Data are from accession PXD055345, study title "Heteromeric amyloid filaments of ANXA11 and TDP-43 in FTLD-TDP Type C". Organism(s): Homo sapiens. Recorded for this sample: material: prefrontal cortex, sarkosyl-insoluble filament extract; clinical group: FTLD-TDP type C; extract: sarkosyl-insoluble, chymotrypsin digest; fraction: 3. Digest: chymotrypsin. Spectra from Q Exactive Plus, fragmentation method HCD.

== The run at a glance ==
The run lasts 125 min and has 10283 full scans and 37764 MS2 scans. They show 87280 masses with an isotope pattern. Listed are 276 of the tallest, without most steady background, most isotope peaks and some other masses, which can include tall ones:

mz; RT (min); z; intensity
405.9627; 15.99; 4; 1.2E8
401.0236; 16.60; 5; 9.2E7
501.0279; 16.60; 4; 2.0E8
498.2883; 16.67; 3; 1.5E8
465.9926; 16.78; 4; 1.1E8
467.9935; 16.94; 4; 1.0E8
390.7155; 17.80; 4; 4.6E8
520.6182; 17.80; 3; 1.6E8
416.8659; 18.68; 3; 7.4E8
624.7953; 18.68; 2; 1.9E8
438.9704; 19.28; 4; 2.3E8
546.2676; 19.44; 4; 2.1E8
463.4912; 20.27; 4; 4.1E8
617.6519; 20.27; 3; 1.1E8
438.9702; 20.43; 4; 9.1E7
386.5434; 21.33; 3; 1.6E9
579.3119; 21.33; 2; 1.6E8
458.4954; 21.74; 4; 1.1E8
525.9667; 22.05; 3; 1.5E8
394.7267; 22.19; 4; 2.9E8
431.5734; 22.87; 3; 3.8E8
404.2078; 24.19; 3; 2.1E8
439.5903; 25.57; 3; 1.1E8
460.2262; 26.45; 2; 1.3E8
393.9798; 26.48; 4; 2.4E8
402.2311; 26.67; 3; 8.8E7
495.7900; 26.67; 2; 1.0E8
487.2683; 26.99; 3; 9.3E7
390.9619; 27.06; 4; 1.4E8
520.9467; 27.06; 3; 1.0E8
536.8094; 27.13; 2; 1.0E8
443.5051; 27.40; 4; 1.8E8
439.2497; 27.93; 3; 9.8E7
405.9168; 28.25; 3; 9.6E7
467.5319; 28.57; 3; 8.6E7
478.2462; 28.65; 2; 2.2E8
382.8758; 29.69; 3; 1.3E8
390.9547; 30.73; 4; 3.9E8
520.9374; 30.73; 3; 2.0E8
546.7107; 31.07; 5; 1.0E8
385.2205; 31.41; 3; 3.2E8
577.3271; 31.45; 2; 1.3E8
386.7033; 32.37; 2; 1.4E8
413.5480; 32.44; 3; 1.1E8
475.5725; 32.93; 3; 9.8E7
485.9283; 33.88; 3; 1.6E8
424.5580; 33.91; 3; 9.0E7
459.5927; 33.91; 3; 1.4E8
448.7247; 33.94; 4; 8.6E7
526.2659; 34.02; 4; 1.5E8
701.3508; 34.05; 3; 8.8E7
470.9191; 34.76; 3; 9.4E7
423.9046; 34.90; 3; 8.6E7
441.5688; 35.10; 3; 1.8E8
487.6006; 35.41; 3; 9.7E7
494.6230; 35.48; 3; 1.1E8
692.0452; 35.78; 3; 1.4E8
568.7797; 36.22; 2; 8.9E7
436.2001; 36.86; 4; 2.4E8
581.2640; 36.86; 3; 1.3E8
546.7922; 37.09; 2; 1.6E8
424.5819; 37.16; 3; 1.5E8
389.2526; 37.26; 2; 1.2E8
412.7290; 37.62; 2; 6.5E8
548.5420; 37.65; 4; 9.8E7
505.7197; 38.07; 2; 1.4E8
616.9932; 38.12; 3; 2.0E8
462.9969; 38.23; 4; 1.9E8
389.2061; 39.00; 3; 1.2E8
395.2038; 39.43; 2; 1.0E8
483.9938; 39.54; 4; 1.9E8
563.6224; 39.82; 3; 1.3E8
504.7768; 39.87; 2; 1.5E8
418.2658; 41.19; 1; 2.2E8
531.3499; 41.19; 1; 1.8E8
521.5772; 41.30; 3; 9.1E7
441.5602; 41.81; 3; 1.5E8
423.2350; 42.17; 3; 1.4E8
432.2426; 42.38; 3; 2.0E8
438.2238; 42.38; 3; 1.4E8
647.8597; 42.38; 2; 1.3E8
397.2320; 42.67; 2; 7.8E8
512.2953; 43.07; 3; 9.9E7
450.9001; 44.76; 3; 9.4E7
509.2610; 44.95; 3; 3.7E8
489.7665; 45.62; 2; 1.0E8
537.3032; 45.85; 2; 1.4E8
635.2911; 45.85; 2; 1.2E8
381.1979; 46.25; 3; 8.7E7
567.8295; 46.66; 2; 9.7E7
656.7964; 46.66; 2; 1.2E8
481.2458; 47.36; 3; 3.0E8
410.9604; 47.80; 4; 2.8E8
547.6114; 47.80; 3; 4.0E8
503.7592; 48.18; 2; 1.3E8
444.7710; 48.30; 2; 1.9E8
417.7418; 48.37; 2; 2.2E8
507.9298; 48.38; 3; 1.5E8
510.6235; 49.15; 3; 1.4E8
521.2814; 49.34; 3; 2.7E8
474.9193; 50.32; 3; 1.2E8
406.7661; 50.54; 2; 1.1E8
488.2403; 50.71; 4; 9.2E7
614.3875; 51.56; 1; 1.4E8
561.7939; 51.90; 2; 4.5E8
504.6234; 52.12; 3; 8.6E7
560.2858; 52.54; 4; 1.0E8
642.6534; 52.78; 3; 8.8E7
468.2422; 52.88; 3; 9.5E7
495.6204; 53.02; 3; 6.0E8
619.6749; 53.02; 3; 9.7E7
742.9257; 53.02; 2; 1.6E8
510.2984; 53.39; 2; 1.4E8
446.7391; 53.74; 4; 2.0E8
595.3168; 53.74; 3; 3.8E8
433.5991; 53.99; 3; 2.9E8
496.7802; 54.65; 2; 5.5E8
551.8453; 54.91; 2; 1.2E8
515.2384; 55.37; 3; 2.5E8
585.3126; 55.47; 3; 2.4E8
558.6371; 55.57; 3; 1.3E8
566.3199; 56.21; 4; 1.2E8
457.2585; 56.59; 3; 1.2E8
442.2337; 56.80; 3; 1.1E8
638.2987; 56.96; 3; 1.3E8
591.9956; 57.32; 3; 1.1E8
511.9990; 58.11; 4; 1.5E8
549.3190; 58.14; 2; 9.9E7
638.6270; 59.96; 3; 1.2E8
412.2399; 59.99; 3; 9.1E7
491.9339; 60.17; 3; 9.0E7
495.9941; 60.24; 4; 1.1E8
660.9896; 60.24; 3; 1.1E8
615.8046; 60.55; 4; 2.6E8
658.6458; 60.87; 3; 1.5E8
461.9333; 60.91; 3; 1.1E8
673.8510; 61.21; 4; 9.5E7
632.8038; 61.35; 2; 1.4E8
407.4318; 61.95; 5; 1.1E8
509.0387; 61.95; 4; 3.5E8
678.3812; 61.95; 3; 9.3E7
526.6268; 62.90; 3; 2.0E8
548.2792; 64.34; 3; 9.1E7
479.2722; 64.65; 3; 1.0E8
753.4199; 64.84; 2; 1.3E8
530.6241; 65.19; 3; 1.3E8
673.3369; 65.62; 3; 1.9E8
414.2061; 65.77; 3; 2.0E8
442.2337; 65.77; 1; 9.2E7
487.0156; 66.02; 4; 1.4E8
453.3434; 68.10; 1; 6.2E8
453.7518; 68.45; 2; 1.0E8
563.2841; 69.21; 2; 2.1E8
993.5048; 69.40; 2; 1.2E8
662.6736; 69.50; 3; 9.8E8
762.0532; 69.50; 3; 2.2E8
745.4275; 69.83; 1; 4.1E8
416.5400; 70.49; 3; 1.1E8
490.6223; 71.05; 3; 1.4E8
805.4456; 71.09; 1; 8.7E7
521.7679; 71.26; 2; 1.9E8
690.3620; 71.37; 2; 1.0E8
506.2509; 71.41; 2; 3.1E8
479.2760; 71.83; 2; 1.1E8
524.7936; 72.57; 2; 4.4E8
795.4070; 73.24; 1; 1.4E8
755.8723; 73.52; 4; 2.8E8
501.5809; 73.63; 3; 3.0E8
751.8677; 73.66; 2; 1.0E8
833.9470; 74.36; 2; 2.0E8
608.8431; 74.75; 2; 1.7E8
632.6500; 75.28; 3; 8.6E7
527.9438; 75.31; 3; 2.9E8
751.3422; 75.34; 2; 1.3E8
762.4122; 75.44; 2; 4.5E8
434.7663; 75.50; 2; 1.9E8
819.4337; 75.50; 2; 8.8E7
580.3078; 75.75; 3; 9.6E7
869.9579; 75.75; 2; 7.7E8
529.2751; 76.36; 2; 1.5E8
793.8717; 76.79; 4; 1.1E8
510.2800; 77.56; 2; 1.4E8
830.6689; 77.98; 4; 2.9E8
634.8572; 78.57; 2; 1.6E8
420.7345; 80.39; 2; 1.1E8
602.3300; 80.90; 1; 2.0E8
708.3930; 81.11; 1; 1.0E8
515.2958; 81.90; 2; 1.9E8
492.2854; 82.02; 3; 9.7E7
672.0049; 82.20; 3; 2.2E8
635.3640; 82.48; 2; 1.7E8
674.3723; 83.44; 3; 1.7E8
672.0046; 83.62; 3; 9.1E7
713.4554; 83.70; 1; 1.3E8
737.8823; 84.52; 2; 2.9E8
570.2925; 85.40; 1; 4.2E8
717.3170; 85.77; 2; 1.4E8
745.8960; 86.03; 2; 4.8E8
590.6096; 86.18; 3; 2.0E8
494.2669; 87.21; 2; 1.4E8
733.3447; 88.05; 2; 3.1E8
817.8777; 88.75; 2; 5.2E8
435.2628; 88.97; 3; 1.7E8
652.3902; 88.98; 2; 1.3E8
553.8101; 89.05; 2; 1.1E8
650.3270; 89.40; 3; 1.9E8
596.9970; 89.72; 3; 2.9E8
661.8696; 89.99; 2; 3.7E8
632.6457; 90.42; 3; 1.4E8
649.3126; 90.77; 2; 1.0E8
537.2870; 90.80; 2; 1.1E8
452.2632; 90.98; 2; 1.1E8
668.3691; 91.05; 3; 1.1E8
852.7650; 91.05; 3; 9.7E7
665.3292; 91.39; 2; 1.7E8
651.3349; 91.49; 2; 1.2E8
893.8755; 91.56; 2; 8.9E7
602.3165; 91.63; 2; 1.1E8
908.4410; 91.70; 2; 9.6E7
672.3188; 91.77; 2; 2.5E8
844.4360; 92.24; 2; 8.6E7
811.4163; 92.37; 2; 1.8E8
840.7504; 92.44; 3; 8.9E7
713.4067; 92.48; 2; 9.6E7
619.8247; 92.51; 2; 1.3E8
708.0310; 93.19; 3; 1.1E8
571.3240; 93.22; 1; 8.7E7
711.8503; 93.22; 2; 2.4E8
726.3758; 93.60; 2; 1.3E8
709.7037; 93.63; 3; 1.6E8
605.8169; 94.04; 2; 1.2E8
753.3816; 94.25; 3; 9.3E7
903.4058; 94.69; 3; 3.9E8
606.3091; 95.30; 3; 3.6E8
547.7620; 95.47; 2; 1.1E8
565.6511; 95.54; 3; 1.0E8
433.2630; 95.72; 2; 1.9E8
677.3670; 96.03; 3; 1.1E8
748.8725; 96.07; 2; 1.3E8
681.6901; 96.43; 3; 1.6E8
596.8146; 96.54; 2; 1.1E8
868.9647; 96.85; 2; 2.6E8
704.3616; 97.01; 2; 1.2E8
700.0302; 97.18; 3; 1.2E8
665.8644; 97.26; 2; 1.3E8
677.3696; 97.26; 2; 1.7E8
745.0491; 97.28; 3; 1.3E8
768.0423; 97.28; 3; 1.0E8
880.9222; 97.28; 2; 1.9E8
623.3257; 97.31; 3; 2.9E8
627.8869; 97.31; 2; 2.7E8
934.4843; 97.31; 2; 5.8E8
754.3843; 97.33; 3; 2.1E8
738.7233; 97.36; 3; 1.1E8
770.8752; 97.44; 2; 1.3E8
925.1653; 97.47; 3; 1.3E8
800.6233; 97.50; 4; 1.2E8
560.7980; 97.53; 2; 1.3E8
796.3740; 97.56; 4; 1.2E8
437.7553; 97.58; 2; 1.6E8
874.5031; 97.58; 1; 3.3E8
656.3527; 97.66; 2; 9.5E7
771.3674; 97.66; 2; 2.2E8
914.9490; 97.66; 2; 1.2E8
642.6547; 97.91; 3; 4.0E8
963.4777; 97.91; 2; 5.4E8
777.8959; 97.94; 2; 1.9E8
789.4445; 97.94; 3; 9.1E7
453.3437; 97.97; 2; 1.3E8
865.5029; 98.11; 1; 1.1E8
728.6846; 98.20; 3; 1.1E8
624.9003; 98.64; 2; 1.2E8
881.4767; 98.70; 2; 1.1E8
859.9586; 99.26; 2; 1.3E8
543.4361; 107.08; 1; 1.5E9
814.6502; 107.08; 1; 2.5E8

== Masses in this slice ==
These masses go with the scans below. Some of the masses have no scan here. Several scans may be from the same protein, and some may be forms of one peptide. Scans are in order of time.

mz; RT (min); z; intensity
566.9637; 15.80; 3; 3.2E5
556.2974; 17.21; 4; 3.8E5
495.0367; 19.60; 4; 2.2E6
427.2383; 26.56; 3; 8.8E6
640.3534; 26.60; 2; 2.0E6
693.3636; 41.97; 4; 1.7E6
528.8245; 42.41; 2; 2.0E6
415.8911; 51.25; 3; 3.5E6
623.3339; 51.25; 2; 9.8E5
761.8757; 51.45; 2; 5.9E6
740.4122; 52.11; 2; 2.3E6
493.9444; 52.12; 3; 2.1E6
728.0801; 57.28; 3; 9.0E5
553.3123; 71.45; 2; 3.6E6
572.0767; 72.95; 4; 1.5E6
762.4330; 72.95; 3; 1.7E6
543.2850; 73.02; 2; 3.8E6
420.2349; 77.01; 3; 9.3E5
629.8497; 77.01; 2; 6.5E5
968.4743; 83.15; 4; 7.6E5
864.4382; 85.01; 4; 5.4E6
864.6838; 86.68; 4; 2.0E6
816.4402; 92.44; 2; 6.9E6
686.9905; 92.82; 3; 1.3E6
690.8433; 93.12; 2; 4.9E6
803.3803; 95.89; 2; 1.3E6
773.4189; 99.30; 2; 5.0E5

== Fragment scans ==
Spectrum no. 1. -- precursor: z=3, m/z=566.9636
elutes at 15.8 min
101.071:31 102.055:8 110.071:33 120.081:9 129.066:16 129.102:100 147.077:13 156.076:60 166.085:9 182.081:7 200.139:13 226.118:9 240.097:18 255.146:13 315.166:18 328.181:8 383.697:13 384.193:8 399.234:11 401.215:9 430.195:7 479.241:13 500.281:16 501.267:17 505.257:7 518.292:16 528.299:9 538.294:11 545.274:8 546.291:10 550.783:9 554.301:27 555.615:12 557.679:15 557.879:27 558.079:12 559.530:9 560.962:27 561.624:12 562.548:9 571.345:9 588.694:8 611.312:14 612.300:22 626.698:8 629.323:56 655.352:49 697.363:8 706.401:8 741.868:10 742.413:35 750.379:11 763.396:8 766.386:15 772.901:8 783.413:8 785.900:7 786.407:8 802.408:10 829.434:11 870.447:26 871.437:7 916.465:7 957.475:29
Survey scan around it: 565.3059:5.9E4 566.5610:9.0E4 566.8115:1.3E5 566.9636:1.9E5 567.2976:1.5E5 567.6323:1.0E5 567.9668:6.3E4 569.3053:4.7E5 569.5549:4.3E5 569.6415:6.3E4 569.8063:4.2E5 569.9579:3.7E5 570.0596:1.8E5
Fragment matches:
156.076 y1 +H
255.146 y2 +V
554.301 y5 +GNK
655.352 y6 +T
328.181 y6++
783.413 y7 +Q
870.447 y8 +S
957.475 y9 +S
479.241 y9++
750.379 y14++
785.900 y15++ +A
200.139 b2 +KA
501.267 b5 +TAE
629.323 b6 +Q
315.166 b6++
742.413 b7 +I
829.434 b8 +S
916.465 b9 +S
766.386 y7-NH3
383.697 y7-NH3++
741.868 y14-NH3++
611.312 b6-H2O
612.300 b6-NH3
763.396 b15-H2O++
560.962 p-H2O+++
399.234 int(GNKV)
401.215 int(TGNK)
430.195 int(TAEQ)
101.071 imm Q
102.055 imm E
110.071 imm H
786.407 y15++ isotope
ID: KATAEQISSQTGNKVH 99%
Protein: 2,4-dienoyl-CoA reductase [(3E)-enoyl-CoA-producing], mitochondrial (DECR1, Q16698)

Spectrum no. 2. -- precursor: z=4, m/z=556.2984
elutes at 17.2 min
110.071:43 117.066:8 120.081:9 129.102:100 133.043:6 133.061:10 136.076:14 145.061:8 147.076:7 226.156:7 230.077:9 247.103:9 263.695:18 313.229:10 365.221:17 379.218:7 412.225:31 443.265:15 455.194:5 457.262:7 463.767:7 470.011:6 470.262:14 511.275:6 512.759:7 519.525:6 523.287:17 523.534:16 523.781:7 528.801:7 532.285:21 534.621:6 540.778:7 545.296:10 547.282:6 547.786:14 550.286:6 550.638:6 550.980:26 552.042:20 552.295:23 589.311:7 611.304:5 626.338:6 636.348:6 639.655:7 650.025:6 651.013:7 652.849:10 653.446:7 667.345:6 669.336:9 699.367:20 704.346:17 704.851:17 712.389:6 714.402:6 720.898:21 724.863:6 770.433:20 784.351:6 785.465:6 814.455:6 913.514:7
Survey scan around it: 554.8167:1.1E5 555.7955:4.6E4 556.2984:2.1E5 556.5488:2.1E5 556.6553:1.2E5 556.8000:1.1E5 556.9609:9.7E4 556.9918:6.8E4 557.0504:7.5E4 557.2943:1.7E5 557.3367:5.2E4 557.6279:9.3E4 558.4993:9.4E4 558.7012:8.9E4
Fragment matches:
133.061 y1 +N
247.103 y2 +N
455.194 y4 +HA
669.336 y6 +IT
145.061 b2 +GS
379.218 b7++
814.455 b8 +G
913.514 b9 +V
457.262 b9++
230.077 y2-NH3
611.304 y11-NH3++
724.863 y14-NH3++
626.338 b6-H2O
117.066 a2
552.042 p-NH3++++
110.071 imm H
552.295 p-NH3++++ isotope
ID: GSKNRTIGVAAKNQQITHANN 90%
Protein: Heat shock protein 105 kDa (HSPH1, Q92598)

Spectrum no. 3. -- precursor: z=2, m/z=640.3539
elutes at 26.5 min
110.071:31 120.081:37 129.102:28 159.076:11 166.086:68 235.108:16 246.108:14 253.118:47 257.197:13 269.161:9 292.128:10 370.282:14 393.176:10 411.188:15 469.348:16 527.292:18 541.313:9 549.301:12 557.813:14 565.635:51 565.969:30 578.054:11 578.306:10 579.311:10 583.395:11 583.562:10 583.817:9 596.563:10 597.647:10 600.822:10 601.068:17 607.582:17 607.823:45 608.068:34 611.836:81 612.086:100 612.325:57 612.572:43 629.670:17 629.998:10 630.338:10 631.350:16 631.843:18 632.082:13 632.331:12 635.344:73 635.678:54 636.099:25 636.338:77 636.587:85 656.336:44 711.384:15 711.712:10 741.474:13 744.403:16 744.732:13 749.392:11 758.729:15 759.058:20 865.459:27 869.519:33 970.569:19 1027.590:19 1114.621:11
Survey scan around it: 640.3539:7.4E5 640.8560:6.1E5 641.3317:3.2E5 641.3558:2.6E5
Fragment matches:
166.086 y1 +F
253.118 y2 +S
411.188 y4 +TG
257.197 b2 +KK
370.282 b3 +I
469.348 b4 +V
583.395 b5 +N
869.519 b8 +SAQ
970.569 b9 +T
1027.590 b10 +G
1114.621 b11 +S
557.813 b11++
235.108 y2-H2O
292.128 y3-H2O
393.176 y4-H2O
549.301 b11-NH3++
631.350 p-H2O++
631.843 p-NH3++
246.108 int(TGS)
120.081 imm F
ID: KKIVNSAQTGSF 99%
Protein: ATP synthase F(0) complex subunit g, mitochondrial (ATP5MG, O75964)

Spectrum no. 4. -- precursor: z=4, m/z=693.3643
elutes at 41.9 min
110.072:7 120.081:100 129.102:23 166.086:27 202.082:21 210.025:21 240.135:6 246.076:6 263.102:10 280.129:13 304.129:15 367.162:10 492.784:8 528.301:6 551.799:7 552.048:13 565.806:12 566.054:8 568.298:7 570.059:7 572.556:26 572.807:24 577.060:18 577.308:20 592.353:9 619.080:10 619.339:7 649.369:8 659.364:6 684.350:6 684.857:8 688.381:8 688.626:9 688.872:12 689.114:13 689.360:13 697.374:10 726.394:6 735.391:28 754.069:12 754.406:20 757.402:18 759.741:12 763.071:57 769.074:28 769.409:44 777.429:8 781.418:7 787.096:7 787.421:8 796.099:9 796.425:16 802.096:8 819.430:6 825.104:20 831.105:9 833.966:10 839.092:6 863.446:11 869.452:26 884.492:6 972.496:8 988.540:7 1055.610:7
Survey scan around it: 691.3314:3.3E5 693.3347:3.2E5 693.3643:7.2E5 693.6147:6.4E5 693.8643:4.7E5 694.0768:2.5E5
Fragment matches:
166.086 y1 +F
280.129 y2 +N
367.162 y3 +S
492.784 b10++
528.301 b11++ +A
592.353 b12++ +K
649.369 b13++ +N
777.429 b15++ +QQ
833.966 b16++ +I
884.492 b17++ +T
988.540 b19++ +HA
659.364 b19+++
697.374 b20+++ +N
735.391 b21+++ +N
769.074 b22+++ +T
802.096 b23+++ +V
831.105 b24+++ +S
263.102 y2-NH3
689.114 p-NH3++++
110.072 imm H
120.081 imm F
689.360 p-NH3++++ isotope
769.409 b22+++ isotope
ID: GSKNRTIGVAAKNQQITHANNTVSNF 99%
Protein: Heat shock protein 105 kDa (HSPH1, Q92598)

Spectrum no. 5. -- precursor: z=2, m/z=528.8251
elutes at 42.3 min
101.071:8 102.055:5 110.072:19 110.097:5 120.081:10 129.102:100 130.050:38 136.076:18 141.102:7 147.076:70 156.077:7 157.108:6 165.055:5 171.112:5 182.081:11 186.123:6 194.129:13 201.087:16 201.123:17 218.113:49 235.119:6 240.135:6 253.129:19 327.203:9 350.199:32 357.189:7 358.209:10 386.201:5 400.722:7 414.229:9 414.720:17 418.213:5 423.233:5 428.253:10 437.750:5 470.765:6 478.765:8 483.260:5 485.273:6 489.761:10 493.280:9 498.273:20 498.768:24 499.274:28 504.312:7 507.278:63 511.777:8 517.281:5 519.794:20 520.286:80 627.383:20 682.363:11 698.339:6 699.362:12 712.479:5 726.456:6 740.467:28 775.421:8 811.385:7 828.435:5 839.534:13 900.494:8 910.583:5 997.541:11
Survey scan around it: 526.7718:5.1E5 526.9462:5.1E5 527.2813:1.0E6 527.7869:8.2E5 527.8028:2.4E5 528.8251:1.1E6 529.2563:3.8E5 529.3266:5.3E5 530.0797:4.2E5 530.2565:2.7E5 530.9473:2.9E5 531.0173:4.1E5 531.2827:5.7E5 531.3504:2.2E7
Fragment matches:
147.076 y1 +Q
218.113 y2 +A
627.383 b7
740.467 b8 +I
839.534 b9 +V
130.050 y1-NH3
201.087 y2-NH3
101.071 imm Q
ID: IKAVSGAIVAQ 90%
Protein: Pleckstrin homology domain-containing family A member 1 (PLEKHA1, Q9HB21)

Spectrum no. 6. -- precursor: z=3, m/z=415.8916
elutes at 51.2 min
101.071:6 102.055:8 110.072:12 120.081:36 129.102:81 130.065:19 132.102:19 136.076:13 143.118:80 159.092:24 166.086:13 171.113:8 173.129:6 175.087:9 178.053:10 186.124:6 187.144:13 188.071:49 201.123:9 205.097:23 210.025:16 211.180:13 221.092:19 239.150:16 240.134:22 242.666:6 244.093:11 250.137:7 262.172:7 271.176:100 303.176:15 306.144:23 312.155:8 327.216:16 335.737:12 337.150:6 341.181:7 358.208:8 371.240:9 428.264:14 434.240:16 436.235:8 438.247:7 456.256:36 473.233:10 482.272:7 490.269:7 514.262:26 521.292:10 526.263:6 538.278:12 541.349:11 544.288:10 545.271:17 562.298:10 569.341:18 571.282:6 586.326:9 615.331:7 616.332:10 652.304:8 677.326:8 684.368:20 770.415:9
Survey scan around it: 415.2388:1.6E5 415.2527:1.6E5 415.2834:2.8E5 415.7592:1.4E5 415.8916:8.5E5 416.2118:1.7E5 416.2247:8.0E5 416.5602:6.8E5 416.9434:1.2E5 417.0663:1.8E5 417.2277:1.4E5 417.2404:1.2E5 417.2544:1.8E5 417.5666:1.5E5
Fragment matches:
205.097 y1 +W
306.144 y2 +T
434.240 y3 +K
562.298 y4 +Q
677.326 y5 +D
538.278 y8++ +REL
171.113 b2 +GI
327.216 b3 +R
456.256 b4 +E
569.341 b5 +L
684.368 b6 +D
521.292 b9++ +QKT
544.288 y4-H2O
545.271 y4-NH3
438.247 b4-H2O
143.118 a2
428.264 a4
541.349 a5
358.208 int(QKT)
473.233 int(DQKT)
514.262 int(RELD)
101.071 imm Q
102.055 imm E
159.092 imm W
ID: GIRELDQKTW 99%
Protein: Protein CEBPZOS (CEBPZOS, A8MTT3)

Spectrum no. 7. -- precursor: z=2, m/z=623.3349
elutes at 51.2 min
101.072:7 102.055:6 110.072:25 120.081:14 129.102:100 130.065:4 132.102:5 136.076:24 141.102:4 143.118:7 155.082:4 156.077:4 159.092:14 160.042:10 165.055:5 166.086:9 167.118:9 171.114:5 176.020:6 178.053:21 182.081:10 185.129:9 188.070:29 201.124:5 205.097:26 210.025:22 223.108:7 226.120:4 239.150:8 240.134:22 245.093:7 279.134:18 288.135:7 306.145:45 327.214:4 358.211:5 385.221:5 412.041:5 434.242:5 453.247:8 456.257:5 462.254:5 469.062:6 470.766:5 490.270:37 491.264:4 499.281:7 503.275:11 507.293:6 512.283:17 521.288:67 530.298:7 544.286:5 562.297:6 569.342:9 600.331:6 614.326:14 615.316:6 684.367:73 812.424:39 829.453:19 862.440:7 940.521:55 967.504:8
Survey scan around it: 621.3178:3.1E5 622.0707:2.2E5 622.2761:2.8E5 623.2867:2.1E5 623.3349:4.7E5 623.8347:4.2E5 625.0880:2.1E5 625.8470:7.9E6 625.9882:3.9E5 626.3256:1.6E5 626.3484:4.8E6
The same neutral mass as scan 6, at another charge and at about the same time. The peaks in common include that scan's b4, b5, b6, b9++, y1, y2, y3 and y4.
Fragment matches:
205.097 y1 +W
306.145 y2 +T
434.242 y3 +K
562.297 y4 +Q
171.114 b2 +GI
327.214 b3 +R
456.257 b4 +E
569.342 b5 +L
684.367 b6 +D
812.424 b7 +Q
940.521 b8 +K
470.766 b8++
521.288 b9++ +T
288.135 y2-H2O
544.286 y4-H2O
462.254 b8-NH3++
512.283 b9-H2O++
143.118 a2
614.326 p-H2O++
358.211 int(QKT)
101.072 imm Q
102.055 imm E
159.092 imm W
ID: GIRELDQKTW 99%
Protein: Protein CEBPZOS (CEBPZOS, A8MTT3)

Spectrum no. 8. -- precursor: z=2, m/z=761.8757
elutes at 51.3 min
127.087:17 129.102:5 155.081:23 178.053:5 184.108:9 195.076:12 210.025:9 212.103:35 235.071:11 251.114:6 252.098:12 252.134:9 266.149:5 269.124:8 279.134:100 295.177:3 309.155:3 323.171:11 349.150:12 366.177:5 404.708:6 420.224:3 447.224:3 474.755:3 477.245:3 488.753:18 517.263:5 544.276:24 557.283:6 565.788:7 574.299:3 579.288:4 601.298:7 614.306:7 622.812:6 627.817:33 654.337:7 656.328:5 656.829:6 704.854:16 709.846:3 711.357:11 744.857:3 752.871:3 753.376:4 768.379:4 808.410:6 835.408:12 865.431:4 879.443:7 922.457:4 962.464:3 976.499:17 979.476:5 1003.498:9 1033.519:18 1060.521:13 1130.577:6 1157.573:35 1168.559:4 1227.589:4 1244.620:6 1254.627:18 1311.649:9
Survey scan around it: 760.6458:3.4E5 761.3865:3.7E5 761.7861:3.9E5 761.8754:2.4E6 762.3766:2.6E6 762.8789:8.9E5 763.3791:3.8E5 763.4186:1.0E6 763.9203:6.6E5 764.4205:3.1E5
Fragment matches:
279.134 y2 +PY
447.224 y4 +PA
544.276 y5 +P
601.298 y6 +G
835.408 y8 +PH
1003.498 y10 +PA
1060.521 y11 +G
1157.573 y12 +P
579.288 y12++
1254.627 y13 +P
627.817 y13++
1311.649 y14 +G
656.328 y14++
704.854 y15++ +P
212.103 b2 +NP
269.124 b3 +G
366.177 b4 +P
922.457 b10
979.476 b11 +G
1244.620 b14 +PPA
622.812 b14++
195.076 b2-NH3
251.114 b3-H2O
252.098 b3-NH3
349.150 b4-NH3
1227.589 b14-NH3
184.108 a2
752.871 p-H2O++
127.087 int(PG-CO)
155.081 int(PG)
252.134 int(PGP)
266.149 int(PAP)
309.155 int(GPPG)
323.171 int(PGPA)
420.224 int(PPGPA)
557.283 int(PGPAPH)
656.829 y14++ isotope
753.376 p-H2O++ isotope
ID: NPGPPGPAPHGPPAPY 99%
Protein: Far upstream element-binding protein 1 (FUBP1, Q96AE4)

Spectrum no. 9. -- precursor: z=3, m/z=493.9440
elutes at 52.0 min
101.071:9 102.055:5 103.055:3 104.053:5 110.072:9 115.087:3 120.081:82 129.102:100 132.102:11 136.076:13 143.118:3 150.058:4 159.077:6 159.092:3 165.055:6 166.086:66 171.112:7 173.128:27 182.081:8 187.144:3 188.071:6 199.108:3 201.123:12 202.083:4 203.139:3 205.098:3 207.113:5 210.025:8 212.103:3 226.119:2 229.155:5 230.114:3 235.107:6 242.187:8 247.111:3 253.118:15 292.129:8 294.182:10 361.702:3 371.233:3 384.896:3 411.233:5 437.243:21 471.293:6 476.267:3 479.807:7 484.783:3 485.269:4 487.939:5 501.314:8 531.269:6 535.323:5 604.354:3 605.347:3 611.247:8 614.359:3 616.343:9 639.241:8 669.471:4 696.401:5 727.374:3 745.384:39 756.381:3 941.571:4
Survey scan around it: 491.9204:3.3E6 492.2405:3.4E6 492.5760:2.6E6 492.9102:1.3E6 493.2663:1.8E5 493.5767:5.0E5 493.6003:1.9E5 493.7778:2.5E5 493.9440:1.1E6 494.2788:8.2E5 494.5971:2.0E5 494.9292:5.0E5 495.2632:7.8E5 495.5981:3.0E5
Relative to scan 3, this peptide measures about 200.12 Da heavier. Shared peaks include scan 3's y1 and y2. Moved by the same mass: that scan's b4 to 669.471 (b6 here).
Fragment matches:
166.086 y1 +F
253.118 y2 +S
201.123 b2 +SL
669.471 b6
941.571 b9 +NSA
471.293 b9++
535.323 b10++ +Q
614.359 b12++ +TG
235.107 y2-H2O
292.129 y3-H2O
605.347 b12-H2O++
173.128 a2
487.939 p-H2O+++
101.071 imm Q
120.081 imm F
ID: SLKKIVNSAQTGSF 90%
Protein: ATP synthase F(0) complex subunit g, mitochondrial (ATP5MG, O75964)

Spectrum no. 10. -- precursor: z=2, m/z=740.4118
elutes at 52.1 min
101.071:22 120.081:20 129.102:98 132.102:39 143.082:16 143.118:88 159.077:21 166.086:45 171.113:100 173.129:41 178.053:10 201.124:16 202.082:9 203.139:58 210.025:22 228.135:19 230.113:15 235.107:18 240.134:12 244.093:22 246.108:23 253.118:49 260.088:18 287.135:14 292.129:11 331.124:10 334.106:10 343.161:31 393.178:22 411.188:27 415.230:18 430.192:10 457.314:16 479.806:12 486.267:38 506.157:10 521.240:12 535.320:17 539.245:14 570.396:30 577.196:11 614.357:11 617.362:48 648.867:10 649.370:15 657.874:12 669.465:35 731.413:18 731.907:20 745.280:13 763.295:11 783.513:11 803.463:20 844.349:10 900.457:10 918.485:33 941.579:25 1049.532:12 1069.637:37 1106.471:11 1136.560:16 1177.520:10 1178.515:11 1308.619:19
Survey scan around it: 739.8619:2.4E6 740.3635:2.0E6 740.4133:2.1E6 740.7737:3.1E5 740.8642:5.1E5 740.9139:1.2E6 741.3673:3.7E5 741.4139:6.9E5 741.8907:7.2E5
The same neutral mass as scan 9, in a different charge state and at about the same time. Shared peaks include scan 9's b2, b6, b9, b10++, b12++, y1 and y2.
Fragment matches:
166.086 y1 +F
253.118 y2 +S
411.188 y4 +TG
539.245 y5 +Q
201.124 b2 +SL
457.314 b4 +KK
570.396 b5 +I
669.465 b6 +V
783.513 b7 +N
941.579 b9 +SA
1069.637 b10 +Q
535.320 b10++
614.357 b12++ +TG
657.874 b13++ +S
235.107 y2-H2O
292.129 y3-H2O
393.178 y4-H2O
521.240 y5-H2O
648.867 b13-H2O++
173.129 a2
731.413 p-H2O++
246.108 int(TGS)
287.135 int(SAQ)
101.071 imm Q
120.081 imm F
649.370 b13-H2O++ isotope
ID: SLKKIVNSAQTGSF 99%
Protein: ATP synthase F(0) complex subunit g, mitochondrial (ATP5MG, O75964)

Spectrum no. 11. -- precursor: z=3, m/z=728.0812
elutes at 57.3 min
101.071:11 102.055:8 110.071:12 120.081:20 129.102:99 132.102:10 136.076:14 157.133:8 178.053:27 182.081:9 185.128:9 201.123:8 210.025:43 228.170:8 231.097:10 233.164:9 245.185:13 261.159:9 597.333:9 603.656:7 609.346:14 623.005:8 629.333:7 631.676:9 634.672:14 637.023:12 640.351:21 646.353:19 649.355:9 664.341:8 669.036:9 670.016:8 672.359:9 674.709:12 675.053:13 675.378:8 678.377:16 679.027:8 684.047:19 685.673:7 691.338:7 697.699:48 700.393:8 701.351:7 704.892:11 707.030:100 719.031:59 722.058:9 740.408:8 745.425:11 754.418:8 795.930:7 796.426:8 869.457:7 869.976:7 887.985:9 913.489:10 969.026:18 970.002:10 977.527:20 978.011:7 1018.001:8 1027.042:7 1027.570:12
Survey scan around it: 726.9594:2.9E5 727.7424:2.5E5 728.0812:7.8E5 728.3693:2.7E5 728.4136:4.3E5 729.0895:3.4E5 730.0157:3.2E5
Fragment matches:
132.102 y1 +L
245.185 y2 +L
913.489 y17++
977.527 y18++ +Q
228.170 b2 +KV
597.333 b11++
704.892 b13++ +SK
969.026 b18++
745.425 b14-H2O++
722.058 p-NH3+++
101.071 imm Q
102.055 imm E
ID: KVQTVSPREPASKVTEQALL selected as M+1 90%
Protein: Pleckstrin homology domain-containing family A member 1 (PLEKHA1, Q9HB21)

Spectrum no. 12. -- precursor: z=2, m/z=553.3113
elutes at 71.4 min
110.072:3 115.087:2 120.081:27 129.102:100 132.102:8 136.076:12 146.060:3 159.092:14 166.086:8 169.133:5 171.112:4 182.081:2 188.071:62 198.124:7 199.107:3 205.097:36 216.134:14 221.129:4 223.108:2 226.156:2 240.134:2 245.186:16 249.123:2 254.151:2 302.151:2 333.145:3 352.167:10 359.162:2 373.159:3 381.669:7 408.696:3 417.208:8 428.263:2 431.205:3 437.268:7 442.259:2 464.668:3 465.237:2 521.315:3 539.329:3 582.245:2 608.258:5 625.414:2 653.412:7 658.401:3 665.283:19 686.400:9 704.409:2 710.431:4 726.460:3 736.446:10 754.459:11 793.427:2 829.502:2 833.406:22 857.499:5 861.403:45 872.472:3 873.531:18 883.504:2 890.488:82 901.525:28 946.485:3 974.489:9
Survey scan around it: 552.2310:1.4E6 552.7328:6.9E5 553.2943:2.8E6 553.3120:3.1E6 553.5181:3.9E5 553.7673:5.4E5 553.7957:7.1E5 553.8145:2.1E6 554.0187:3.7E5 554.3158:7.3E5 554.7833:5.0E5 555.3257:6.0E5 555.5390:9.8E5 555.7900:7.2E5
Fragment matches:
205.097 y1 +W
352.167 y2 +F
793.427 y6
890.488 y7 +P
216.134 b2 +SK
653.412 b6
754.459 b7 +T
901.525 b8 +F
872.472 y7-H2O
198.124 b2-H2O
199.107 b2-NH3
736.446 b7-H2O
883.504 b8-H2O
442.259 b8-H2O++
625.414 a6
726.460 a7
873.531 a8
539.329 int(PRLAT)
686.400 int(PRLATF)
120.081 imm F
159.092 imm W
ID: SKPRLATFW 99%
Protein: ATP synthase F(0) complex subunit g, mitochondrial (ATP5MG, O75964)

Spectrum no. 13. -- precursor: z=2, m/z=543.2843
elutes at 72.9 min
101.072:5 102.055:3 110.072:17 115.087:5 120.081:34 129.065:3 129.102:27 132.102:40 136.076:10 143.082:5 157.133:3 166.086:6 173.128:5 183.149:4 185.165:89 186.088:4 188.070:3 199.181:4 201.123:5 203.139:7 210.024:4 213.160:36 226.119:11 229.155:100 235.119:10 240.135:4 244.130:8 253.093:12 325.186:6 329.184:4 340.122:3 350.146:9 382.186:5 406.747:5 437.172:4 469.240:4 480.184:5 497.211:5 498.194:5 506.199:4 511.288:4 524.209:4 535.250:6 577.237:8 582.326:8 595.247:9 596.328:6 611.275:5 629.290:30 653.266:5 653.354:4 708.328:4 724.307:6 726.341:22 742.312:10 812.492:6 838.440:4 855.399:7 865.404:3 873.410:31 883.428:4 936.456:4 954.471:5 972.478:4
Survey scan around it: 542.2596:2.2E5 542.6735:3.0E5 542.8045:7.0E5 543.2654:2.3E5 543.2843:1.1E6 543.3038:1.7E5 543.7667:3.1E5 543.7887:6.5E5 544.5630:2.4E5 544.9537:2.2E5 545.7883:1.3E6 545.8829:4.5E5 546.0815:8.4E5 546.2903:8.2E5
Fragment matches:
132.102 y1 +L
203.139 y2 +A
629.290 y6
726.341 y7 +P
873.410 y8 +F
972.478 y9 +V
213.160 b2 +LV
883.428 b8
954.471 b9 +A
611.275 y6-H2O
708.328 y7-H2O
855.399 y8-H2O
936.456 b9-H2O
185.165 a2
235.119 int(PH)
253.093 int(HD)
340.122 int(HDS)
350.146 int(PHD)
382.186 int(FPH)
524.209 int(PHDSS)
595.247 int(PHDSSA)
110.072 imm H
120.081 imm F
ID: LVFPHDSSAL 99%
Protein: TBC1 domain family member 17 (TBC1D17, Q9HA65)

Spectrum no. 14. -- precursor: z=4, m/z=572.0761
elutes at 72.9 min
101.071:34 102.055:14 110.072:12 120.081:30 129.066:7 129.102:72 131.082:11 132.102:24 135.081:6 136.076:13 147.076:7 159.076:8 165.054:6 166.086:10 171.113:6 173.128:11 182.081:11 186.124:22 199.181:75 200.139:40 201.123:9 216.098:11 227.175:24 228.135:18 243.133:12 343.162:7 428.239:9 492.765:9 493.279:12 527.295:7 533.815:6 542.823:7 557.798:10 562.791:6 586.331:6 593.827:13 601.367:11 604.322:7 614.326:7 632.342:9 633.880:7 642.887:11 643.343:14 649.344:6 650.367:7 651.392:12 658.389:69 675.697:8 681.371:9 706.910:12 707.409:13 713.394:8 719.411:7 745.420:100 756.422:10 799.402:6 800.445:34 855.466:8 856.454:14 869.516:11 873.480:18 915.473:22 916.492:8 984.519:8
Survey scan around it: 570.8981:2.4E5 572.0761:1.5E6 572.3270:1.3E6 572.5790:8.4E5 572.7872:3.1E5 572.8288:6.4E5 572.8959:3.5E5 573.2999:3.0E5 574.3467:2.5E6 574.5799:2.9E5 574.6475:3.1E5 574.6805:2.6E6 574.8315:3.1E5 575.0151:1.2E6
Fragment matches:
132.102 y1 +L
601.367 y5
658.389 y6 +G
745.420 y7 +S
873.480 y8 +Q
227.175 b2 +II
756.422 b8
869.516 b9 +I
542.823 b11++ +KS
642.887 b13++ +IS
706.910 b14++ +Q
243.133 y2-H2O
855.466 y8-H2O
856.454 y8-NH3
428.239 y8-H2O++
984.519 y9-NH3
533.815 b11-H2O++
633.880 b13-H2O++
199.181 a2
129.066 int(GA)
171.113 int(IG)
173.128 int(SI-CO)
186.124 int(GK)
201.123 int(SI)
216.098 int(SQ)
101.071 imm Q
102.055 imm E
707.409 b14++ isotope
ID: IIGKGGETIKSISQQSGARIEL 90%
Protein: Far upstream element-binding protein 1 (FUBP1, Q96AE4)

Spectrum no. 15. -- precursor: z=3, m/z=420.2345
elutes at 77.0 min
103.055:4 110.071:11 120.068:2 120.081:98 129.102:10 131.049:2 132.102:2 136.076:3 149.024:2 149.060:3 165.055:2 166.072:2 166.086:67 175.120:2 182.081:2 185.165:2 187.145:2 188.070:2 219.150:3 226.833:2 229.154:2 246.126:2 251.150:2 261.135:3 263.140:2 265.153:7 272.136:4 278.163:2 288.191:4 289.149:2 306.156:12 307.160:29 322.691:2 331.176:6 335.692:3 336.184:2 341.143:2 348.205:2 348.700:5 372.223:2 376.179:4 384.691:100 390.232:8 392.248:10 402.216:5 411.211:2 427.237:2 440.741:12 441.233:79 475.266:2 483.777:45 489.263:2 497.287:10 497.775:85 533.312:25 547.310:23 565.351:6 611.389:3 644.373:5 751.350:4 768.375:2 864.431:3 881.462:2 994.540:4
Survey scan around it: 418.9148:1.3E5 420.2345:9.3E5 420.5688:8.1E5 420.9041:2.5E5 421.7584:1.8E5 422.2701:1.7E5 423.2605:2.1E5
Fragment matches:
166.086 y1 +F
265.153 y2 +V
272.136 b2 +RD
768.375 b6
384.691 b6++
881.462 b7 +I
441.233 b7++
994.540 b8 +I
497.775 b8++
547.310 b9++ +V
411.211 b3-NH3
751.350 b6-NH3
376.179 b6-NH3++
864.431 b7-NH3
489.263 b8-NH3++
341.143 int(PQD)
120.081 imm F
ID: RDRPQDIIVF 99%
Protein: Vacuolar protein sorting-associated protein 45 (VPS45, Q9NRW7)

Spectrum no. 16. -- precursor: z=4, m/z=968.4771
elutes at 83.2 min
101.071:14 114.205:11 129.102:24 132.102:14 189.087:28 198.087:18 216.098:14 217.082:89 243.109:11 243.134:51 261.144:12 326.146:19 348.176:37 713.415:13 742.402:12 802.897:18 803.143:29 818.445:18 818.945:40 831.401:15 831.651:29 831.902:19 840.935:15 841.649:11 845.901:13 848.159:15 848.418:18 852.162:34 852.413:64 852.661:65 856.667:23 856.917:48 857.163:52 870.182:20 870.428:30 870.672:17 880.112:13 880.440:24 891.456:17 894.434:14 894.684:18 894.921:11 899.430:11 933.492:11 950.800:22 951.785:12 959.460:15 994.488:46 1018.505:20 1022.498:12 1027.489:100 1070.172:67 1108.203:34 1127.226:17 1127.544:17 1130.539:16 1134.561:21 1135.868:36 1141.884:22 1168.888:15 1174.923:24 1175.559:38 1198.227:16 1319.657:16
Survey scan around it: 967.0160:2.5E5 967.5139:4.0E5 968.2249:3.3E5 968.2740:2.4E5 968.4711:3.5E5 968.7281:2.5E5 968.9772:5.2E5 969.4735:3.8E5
Fragment matches:
132.102 y1 +L
261.144 y2 +E
348.176 y3 +S
742.402 b7
840.935 b16++
1134.561 b21++
1319.657 b24++ +VRD
880.112 b24+++
950.800 b26+++ +PD
994.488 b27+++ +M
1027.489 b28+++ +V
1070.172 b29+++ +Q
1108.203 b30+++ +N
1141.884 b31+++ +T
1174.923 b32+++ +V
243.134 y2-H2O
899.430 b9-NH3
1175.559 b22-NH3++
101.071 imm Q
880.440 b24+++ isotope
ID: KATAEQISSQTGNKVHAIQC(+57.02)DVRDPDMVQNTVSEL selected as M+1 90%
Protein: 2,4-dienoyl-CoA reductase [(3E)-enoyl-CoA-producing], mitochondrial (DECR1, Q16698)

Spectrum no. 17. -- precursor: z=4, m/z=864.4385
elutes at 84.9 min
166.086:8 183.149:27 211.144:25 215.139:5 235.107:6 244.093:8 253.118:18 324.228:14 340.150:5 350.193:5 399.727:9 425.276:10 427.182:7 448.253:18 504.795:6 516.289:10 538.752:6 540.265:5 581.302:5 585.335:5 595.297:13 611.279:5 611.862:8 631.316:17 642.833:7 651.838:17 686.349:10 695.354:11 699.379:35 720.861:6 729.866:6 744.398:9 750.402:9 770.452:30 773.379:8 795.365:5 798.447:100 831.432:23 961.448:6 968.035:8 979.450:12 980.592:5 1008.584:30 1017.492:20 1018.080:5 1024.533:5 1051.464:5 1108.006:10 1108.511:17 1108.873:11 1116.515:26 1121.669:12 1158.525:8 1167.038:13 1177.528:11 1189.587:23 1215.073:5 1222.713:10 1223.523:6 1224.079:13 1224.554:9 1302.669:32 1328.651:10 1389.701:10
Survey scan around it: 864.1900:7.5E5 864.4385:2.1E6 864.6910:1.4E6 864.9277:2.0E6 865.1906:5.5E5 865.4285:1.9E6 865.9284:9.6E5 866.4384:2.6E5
Fragment matches:
516.289 y4
631.316 y5 +D
744.398 y6 +I
831.432 y7 +S
1017.492 y9 +GE
1177.528 y10 +C(+57.02)
1116.515 y19++
1167.038 y20++ +T
1328.651 y23++ +PII
585.335 b5
699.379 b7 +GG
350.193 b7++
798.447 b8 +V
399.727 b8++
448.253 b9++ +P
1008.584 b10 +I
504.795 b10++
1121.669 b11 +I
1222.713 b12 +T
611.862 b12++
968.035 b18++
1108.006 y19-NH3++
1158.525 y20-NH3++
1215.073 y21-NH3++
770.452 a8
980.592 a10
183.149 int(PI-CO)
211.144 int(PI)
215.139 int(IT)
244.093 int(NE)
324.228 int(PII)
425.276 int(PIIT)
1108.511 y19-NH3++ isotope
ID: RTDIVGGVPIITPTQKEEVNEC(+57.02)GESIDRNNL selected as M+1 90%
Protein: Pleckstrin homology domain-containing family A member 1 (PLEKHA1, Q9HB21)

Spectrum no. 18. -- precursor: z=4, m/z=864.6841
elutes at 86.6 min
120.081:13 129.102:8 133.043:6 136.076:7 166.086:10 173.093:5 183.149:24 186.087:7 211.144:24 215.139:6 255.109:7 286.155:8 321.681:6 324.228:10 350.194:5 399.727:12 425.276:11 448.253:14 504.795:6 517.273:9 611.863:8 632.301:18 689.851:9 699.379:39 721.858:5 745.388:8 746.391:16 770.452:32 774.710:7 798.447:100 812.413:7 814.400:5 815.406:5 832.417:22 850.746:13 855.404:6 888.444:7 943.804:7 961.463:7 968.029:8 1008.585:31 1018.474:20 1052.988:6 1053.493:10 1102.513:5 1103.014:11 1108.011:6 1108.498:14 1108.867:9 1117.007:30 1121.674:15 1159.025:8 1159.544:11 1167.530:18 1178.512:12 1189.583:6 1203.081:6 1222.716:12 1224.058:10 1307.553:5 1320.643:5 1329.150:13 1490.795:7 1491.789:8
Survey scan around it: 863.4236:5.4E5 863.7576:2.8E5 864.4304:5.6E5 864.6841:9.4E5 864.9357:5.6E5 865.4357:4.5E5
Fragment matches:
517.273 y4
632.301 y5 +D
745.388 y6 +I
832.417 y7 +S
961.463 y8 +E
1018.474 y9 +G
1178.512 y10 +C(+57.02)
1307.553 y11 +E
1117.007 y19++
1167.530 y20++ +T
1329.150 y23++ +PII
321.681 b6++
699.379 b7 +G
350.194 b7++
798.447 b8 +V
399.727 b8++
448.253 b9++ +P
1008.585 b10 +I
504.795 b10++
1121.674 b11 +I
1222.716 b12 +T
611.863 b12++
968.029 b18++
814.400 y7-H2O
1108.011 y19-H2O++
1108.498 y19-NH3++
1159.025 y20-NH3++
770.452 a8
183.149 int(PI-CO)
211.144 int(PI)
215.139 int(IT)
324.228 int(PII)
425.276 int(PIIT)
133.043 imm C(cam)
746.391 y6 isotope
815.406 y7-H2O isotope
ID: RTDIVGGVPIITPTQKEEVNEC(+57.02)GESIDRN(+0.98)NL selected as M+1 50%; RTDIVGGVPIITPTQKEEVNEC(+57.02)GESIDRNN(+0.98)L selected as M+1 40%
Protein: Pleckstrin homology domain-containing family A member 1 (PLEKHA1, Q9HB21)

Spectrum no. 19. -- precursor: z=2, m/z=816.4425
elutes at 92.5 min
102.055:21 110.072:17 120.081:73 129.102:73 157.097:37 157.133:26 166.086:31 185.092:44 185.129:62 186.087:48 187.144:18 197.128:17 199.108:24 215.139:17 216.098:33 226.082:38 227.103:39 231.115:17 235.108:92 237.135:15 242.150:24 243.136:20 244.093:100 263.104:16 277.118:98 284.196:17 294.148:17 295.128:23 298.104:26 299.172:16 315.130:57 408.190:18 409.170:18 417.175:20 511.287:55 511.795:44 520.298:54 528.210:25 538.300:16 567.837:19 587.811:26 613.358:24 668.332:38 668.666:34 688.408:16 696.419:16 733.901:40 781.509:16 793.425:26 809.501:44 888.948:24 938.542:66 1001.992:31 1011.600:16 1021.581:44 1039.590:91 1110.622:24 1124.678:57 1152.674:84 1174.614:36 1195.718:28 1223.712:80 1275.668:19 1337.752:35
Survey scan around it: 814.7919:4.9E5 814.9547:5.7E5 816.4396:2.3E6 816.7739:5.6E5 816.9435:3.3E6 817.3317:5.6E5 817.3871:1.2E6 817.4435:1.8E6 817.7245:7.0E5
Fragment matches:
166.086 y1 +F
295.128 y2 +E
409.170 y3 +N
185.129 b2 +IA
284.196 b3 +V
696.419 b8
809.501 b9 +I
938.542 b10 +E
1039.590 b11 +T
520.298 b11++
1152.674 b12 +I
1223.712 b13 +A
1337.752 b14 +N
733.901 b15++ +E
277.118 y2-H2O
1021.581 b11-H2O
567.837 b12-H2O++
157.133 a2
781.509 a9
1011.600 a11
1124.678 a12
1195.718 a13
186.087 int(AN)
187.144 int(TI-CO)
197.128 int(TI-H2O)
215.139 int(TI)
216.098 int(NE-CO)
226.082 int(NE-H2O)
242.150 int(AVA)
243.136 int(IE)
244.093 int(NE)
299.172 int(IAN)
315.130 int(ANE)
102.055 imm E
120.081 imm F
ID: IAVARAGGIETIANEF 99%
Protein: Heat shock protein 105 kDa (HSPH1, Q92598)

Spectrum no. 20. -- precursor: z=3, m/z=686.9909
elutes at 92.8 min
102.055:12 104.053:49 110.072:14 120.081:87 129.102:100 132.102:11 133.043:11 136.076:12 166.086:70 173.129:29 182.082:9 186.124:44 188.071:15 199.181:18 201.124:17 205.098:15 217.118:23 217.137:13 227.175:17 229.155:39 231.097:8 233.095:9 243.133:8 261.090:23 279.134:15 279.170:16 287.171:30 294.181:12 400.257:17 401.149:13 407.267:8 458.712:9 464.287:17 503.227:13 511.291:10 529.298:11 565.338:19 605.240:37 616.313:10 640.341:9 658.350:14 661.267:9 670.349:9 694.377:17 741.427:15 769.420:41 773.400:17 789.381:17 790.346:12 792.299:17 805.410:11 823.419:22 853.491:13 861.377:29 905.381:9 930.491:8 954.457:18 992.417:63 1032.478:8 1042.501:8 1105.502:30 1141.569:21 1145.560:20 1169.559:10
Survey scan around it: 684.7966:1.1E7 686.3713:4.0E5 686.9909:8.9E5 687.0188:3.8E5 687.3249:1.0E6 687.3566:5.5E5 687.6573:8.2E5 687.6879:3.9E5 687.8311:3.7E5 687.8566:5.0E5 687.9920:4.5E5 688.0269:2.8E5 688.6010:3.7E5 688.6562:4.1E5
Fragment matches:
166.086 y1 +F
279.170 y2 +I
407.267 y3 +K
464.287 y4 +G
565.338 y5 +T
694.377 y6 +E
823.419 y7 +E
954.457 y8 +M
201.124 b2 +SL
790.346 b7
861.377 b8 +A
992.417 b9 +M
1105.502 b10 +I
805.410 y7-H2O
173.129 a2
287.171 int(TGK)
400.257 int(TGKI)
102.055 imm E
104.053 imm M
120.081 imm F
133.043 imm C(cam)
ID: SLC(+57.02)EKGDAMIMEETGKIF 99%
Protein: Proliferation-associated protein 2G4 (PA2G4, Q9UQ80)

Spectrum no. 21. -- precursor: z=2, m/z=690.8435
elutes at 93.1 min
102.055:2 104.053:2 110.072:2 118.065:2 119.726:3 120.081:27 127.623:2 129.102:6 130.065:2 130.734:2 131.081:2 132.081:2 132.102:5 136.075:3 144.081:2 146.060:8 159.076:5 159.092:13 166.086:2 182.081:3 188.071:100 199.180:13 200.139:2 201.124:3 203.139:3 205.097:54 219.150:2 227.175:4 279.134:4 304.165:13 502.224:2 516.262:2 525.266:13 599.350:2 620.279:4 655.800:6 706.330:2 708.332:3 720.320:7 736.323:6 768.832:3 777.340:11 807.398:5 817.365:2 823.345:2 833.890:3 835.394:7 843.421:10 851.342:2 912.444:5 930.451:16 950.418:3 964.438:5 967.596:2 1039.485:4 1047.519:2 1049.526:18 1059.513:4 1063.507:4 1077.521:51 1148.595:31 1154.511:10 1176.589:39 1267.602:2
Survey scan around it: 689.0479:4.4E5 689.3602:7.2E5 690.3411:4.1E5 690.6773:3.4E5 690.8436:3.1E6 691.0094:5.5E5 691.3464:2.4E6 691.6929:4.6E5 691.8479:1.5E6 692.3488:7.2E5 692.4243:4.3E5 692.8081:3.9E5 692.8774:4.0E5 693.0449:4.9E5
Fragment matches:
205.097 y1 +W
304.165 y2 +V
1039.485 y8
1154.511 y9 +D
1267.602 y10 +L
227.175 b2 +IL
599.350 b5 +DTR
843.421 b7 +ED
930.451 b8 +S
1077.521 b9 +F
1176.589 b10 +V
912.444 b8-H2O
1059.513 b9-H2O
199.180 a2
1049.526 a9
1148.595 a10
502.224 int(DTRE)
102.055 imm E
120.081 imm F
159.092 imm W
ID: ILDTREDSFVW 99%
Protein: Pleckstrin homology domain-containing family A member 1 (PLEKHA1, Q9HB21)

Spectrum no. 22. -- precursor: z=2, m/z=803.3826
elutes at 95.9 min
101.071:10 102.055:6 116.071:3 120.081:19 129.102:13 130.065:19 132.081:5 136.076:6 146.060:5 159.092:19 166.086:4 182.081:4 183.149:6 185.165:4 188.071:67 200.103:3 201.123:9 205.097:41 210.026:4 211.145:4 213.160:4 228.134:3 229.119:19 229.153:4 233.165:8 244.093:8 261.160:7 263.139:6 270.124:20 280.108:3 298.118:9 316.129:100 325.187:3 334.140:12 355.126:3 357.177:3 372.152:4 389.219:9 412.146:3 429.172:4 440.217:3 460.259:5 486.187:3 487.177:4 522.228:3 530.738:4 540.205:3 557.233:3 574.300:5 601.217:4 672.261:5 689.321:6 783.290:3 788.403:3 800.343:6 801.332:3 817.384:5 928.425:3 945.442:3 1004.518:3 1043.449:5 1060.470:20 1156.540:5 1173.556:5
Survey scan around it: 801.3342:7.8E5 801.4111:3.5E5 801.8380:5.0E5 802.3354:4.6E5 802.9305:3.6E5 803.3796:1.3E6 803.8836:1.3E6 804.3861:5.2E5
Fragment matches:
205.097 y1 +W
334.140 y2 +E
261.160 b2 +FL
389.219 b3 +Q
460.259 b4 +A
574.300 b5 +N
689.321 b6 +D
817.384 b7 +Q
945.442 b8 +Q
1060.470 b9 +D
1173.556 b10 +L
316.129 y2-H2O
928.425 b8-NH3
1043.449 b9-NH3
233.165 a2
185.165 int(LV-CO)
200.103 int(QA)
201.123 int(DL-CO)
213.160 int(LV)
229.119 int(DL)
244.093 int(DQ)
357.177 int(QDL)
372.152 int(DQQ)
429.172 int(QAND)
487.177 int(DQQD)
101.071 imm Q
102.055 imm E
120.081 imm F
159.092 imm W
ID: FLQANDQQDLVEW 99%
Protein: Pleckstrin homology domain-containing family A member 1 (PLEKHA1, Q9HB21)

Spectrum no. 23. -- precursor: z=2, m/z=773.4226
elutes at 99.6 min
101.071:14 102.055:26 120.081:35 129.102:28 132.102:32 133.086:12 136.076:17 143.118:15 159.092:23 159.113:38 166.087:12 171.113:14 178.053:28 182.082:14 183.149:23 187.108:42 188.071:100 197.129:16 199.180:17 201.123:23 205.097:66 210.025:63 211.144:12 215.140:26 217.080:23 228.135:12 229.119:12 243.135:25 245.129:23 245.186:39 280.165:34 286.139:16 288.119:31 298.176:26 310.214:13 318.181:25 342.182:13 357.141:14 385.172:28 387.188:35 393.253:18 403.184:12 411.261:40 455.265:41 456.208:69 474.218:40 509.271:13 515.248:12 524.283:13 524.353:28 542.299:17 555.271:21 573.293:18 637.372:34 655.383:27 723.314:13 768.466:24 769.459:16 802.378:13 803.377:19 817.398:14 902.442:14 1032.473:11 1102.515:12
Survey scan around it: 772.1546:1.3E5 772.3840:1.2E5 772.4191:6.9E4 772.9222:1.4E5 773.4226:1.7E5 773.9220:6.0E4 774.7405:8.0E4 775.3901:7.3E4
Fragment matches:
205.097 y1 +W
318.181 y2 +I
187.108 b2 +SV
403.184 b4 +TD
474.218 b5 +A
573.293 b6 +V
817.398 b8 +PF
385.172 b4-H2O
456.208 b5-H2O
555.271 b6-H2O
159.113 a2
280.165 int(PIS-H2O)
286.139 int(DAV)
288.119 int(TDA)
298.176 int(PIS)
342.182 int(PFP)
387.188 int(VTDA)
411.261 int(PISL)
455.265 int(PFPI)
542.299 int(PFPIS)
655.383 int(PFPISL)
120.081 imm F
159.092 imm W
ID: SVTDAVPFPISLIW selected as M+1 99%
Protein: Heat shock protein 105 kDa (HSPH1, Q92598)

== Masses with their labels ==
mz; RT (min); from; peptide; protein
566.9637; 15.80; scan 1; KATAEQISSQTGNKVH; DECR1
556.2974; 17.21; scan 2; GSKNRTIGVAAKNQQITHANN; HSPH1
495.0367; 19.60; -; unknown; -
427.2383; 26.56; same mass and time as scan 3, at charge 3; KKIVNSAQTGSF; ATP5MG
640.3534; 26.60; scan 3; KKIVNSAQTGSF; ATP5MG
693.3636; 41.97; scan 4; GSKNRTIGVAAKNQQITHANNTVSNF; HSPH1
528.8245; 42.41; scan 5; IKAVSGAIVAQ; PLEKHA1
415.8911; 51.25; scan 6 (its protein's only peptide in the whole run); GIRELDQKTW; CEBPZOS (rests on one peptide)
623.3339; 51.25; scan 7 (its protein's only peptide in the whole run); GIRELDQKTW; CEBPZOS (rests on one peptide)
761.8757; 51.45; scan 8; NPGPPGPAPHGPPAPY; FUBP1
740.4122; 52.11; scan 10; SLKKIVNSAQTGSF; ATP5MG
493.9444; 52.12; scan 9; SLKKIVNSAQTGSF; ATP5MG
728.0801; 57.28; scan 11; KVQTVSPREPASKVTEQALL selected as M+1; PLEKHA1
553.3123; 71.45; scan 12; SKPRLATFW; ATP5MG
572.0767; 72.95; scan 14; IIGKGGETIKSISQQSGARIEL; FUBP1
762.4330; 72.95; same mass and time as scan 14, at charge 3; IIGKGGETIKSISQQSGARIEL; FUBP1
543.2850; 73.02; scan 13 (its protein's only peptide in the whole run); LVFPHDSSAL; TBC1D17 (rests on one peptide)
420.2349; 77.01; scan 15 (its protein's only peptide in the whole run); RDRPQDIIVF; VPS45 (rests on one peptide)
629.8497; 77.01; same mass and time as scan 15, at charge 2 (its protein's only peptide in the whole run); RDRPQDIIVF; VPS45 (rests on one peptide)
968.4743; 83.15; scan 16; KATAEQISSQTGNKVHAIQC(+57.02)DVRDPDMVQNTVSEL selected as M+1; DECR1
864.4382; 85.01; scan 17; RTDIVGGVPIITPTQKEEVNEC(+57.02)GESIDRNNL selected as M+1; PLEKHA1
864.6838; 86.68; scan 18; RTDIVGGVPIITPTQKEEVNEC(+57.02)GESIDRN(+0.98)NL selected as M+1 (uncertain); PLEKHA1
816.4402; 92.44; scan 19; IAVARAGGIETIANEF; HSPH1
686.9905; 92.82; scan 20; SLC(+57.02)EKGDAMIMEETGKIF; PA2G4
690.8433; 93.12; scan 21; ILDTREDSFVW; PLEKHA1
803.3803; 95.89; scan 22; FLQANDQQDLVEW; PLEKHA1
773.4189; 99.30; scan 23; SVTDAVPFPISLIW selected as M+1; HSPH1

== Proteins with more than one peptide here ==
- Scans 1 and 16: 2 peptides of 2,4-dienoyl-CoA reductase [(3E)-enoyl-CoA-producing], mitochondrial (DECR1, Q16698). These scans cover residues 97-131 of its 335 residues.
- Scans 2, 4, 19 and 23: 4 peptides of Heat shock protein 105 kDa (HSPH1, Q92598). These scans cover residues 15-30, 42-67 and 393-406 of its 858 residues.
- Scans 3, 9, 10 and 12: 3 peptides of ATP synthase F(0) complex subunit g, mitochondrial (ATP5MG, O75964). These scans cover residues 23-31 and 52-65 of its 103 residues.
- Scans 5, 11, 17, 18, 21 and 22: 5 peptides of Pleckstrin homology domain-containing family A member 1 (PLEKHA1, Q9HB21). These scans cover residues 31-41, 91-103, 142-172, 281-291 and 357-376 of its 404 residues.
- Scans 8 and 14: 2 peptides of Far upstream element-binding protein 1 (FUBP1, Q96AE4). These scans cover residues 391-412 and 490-505 of its 644 residues.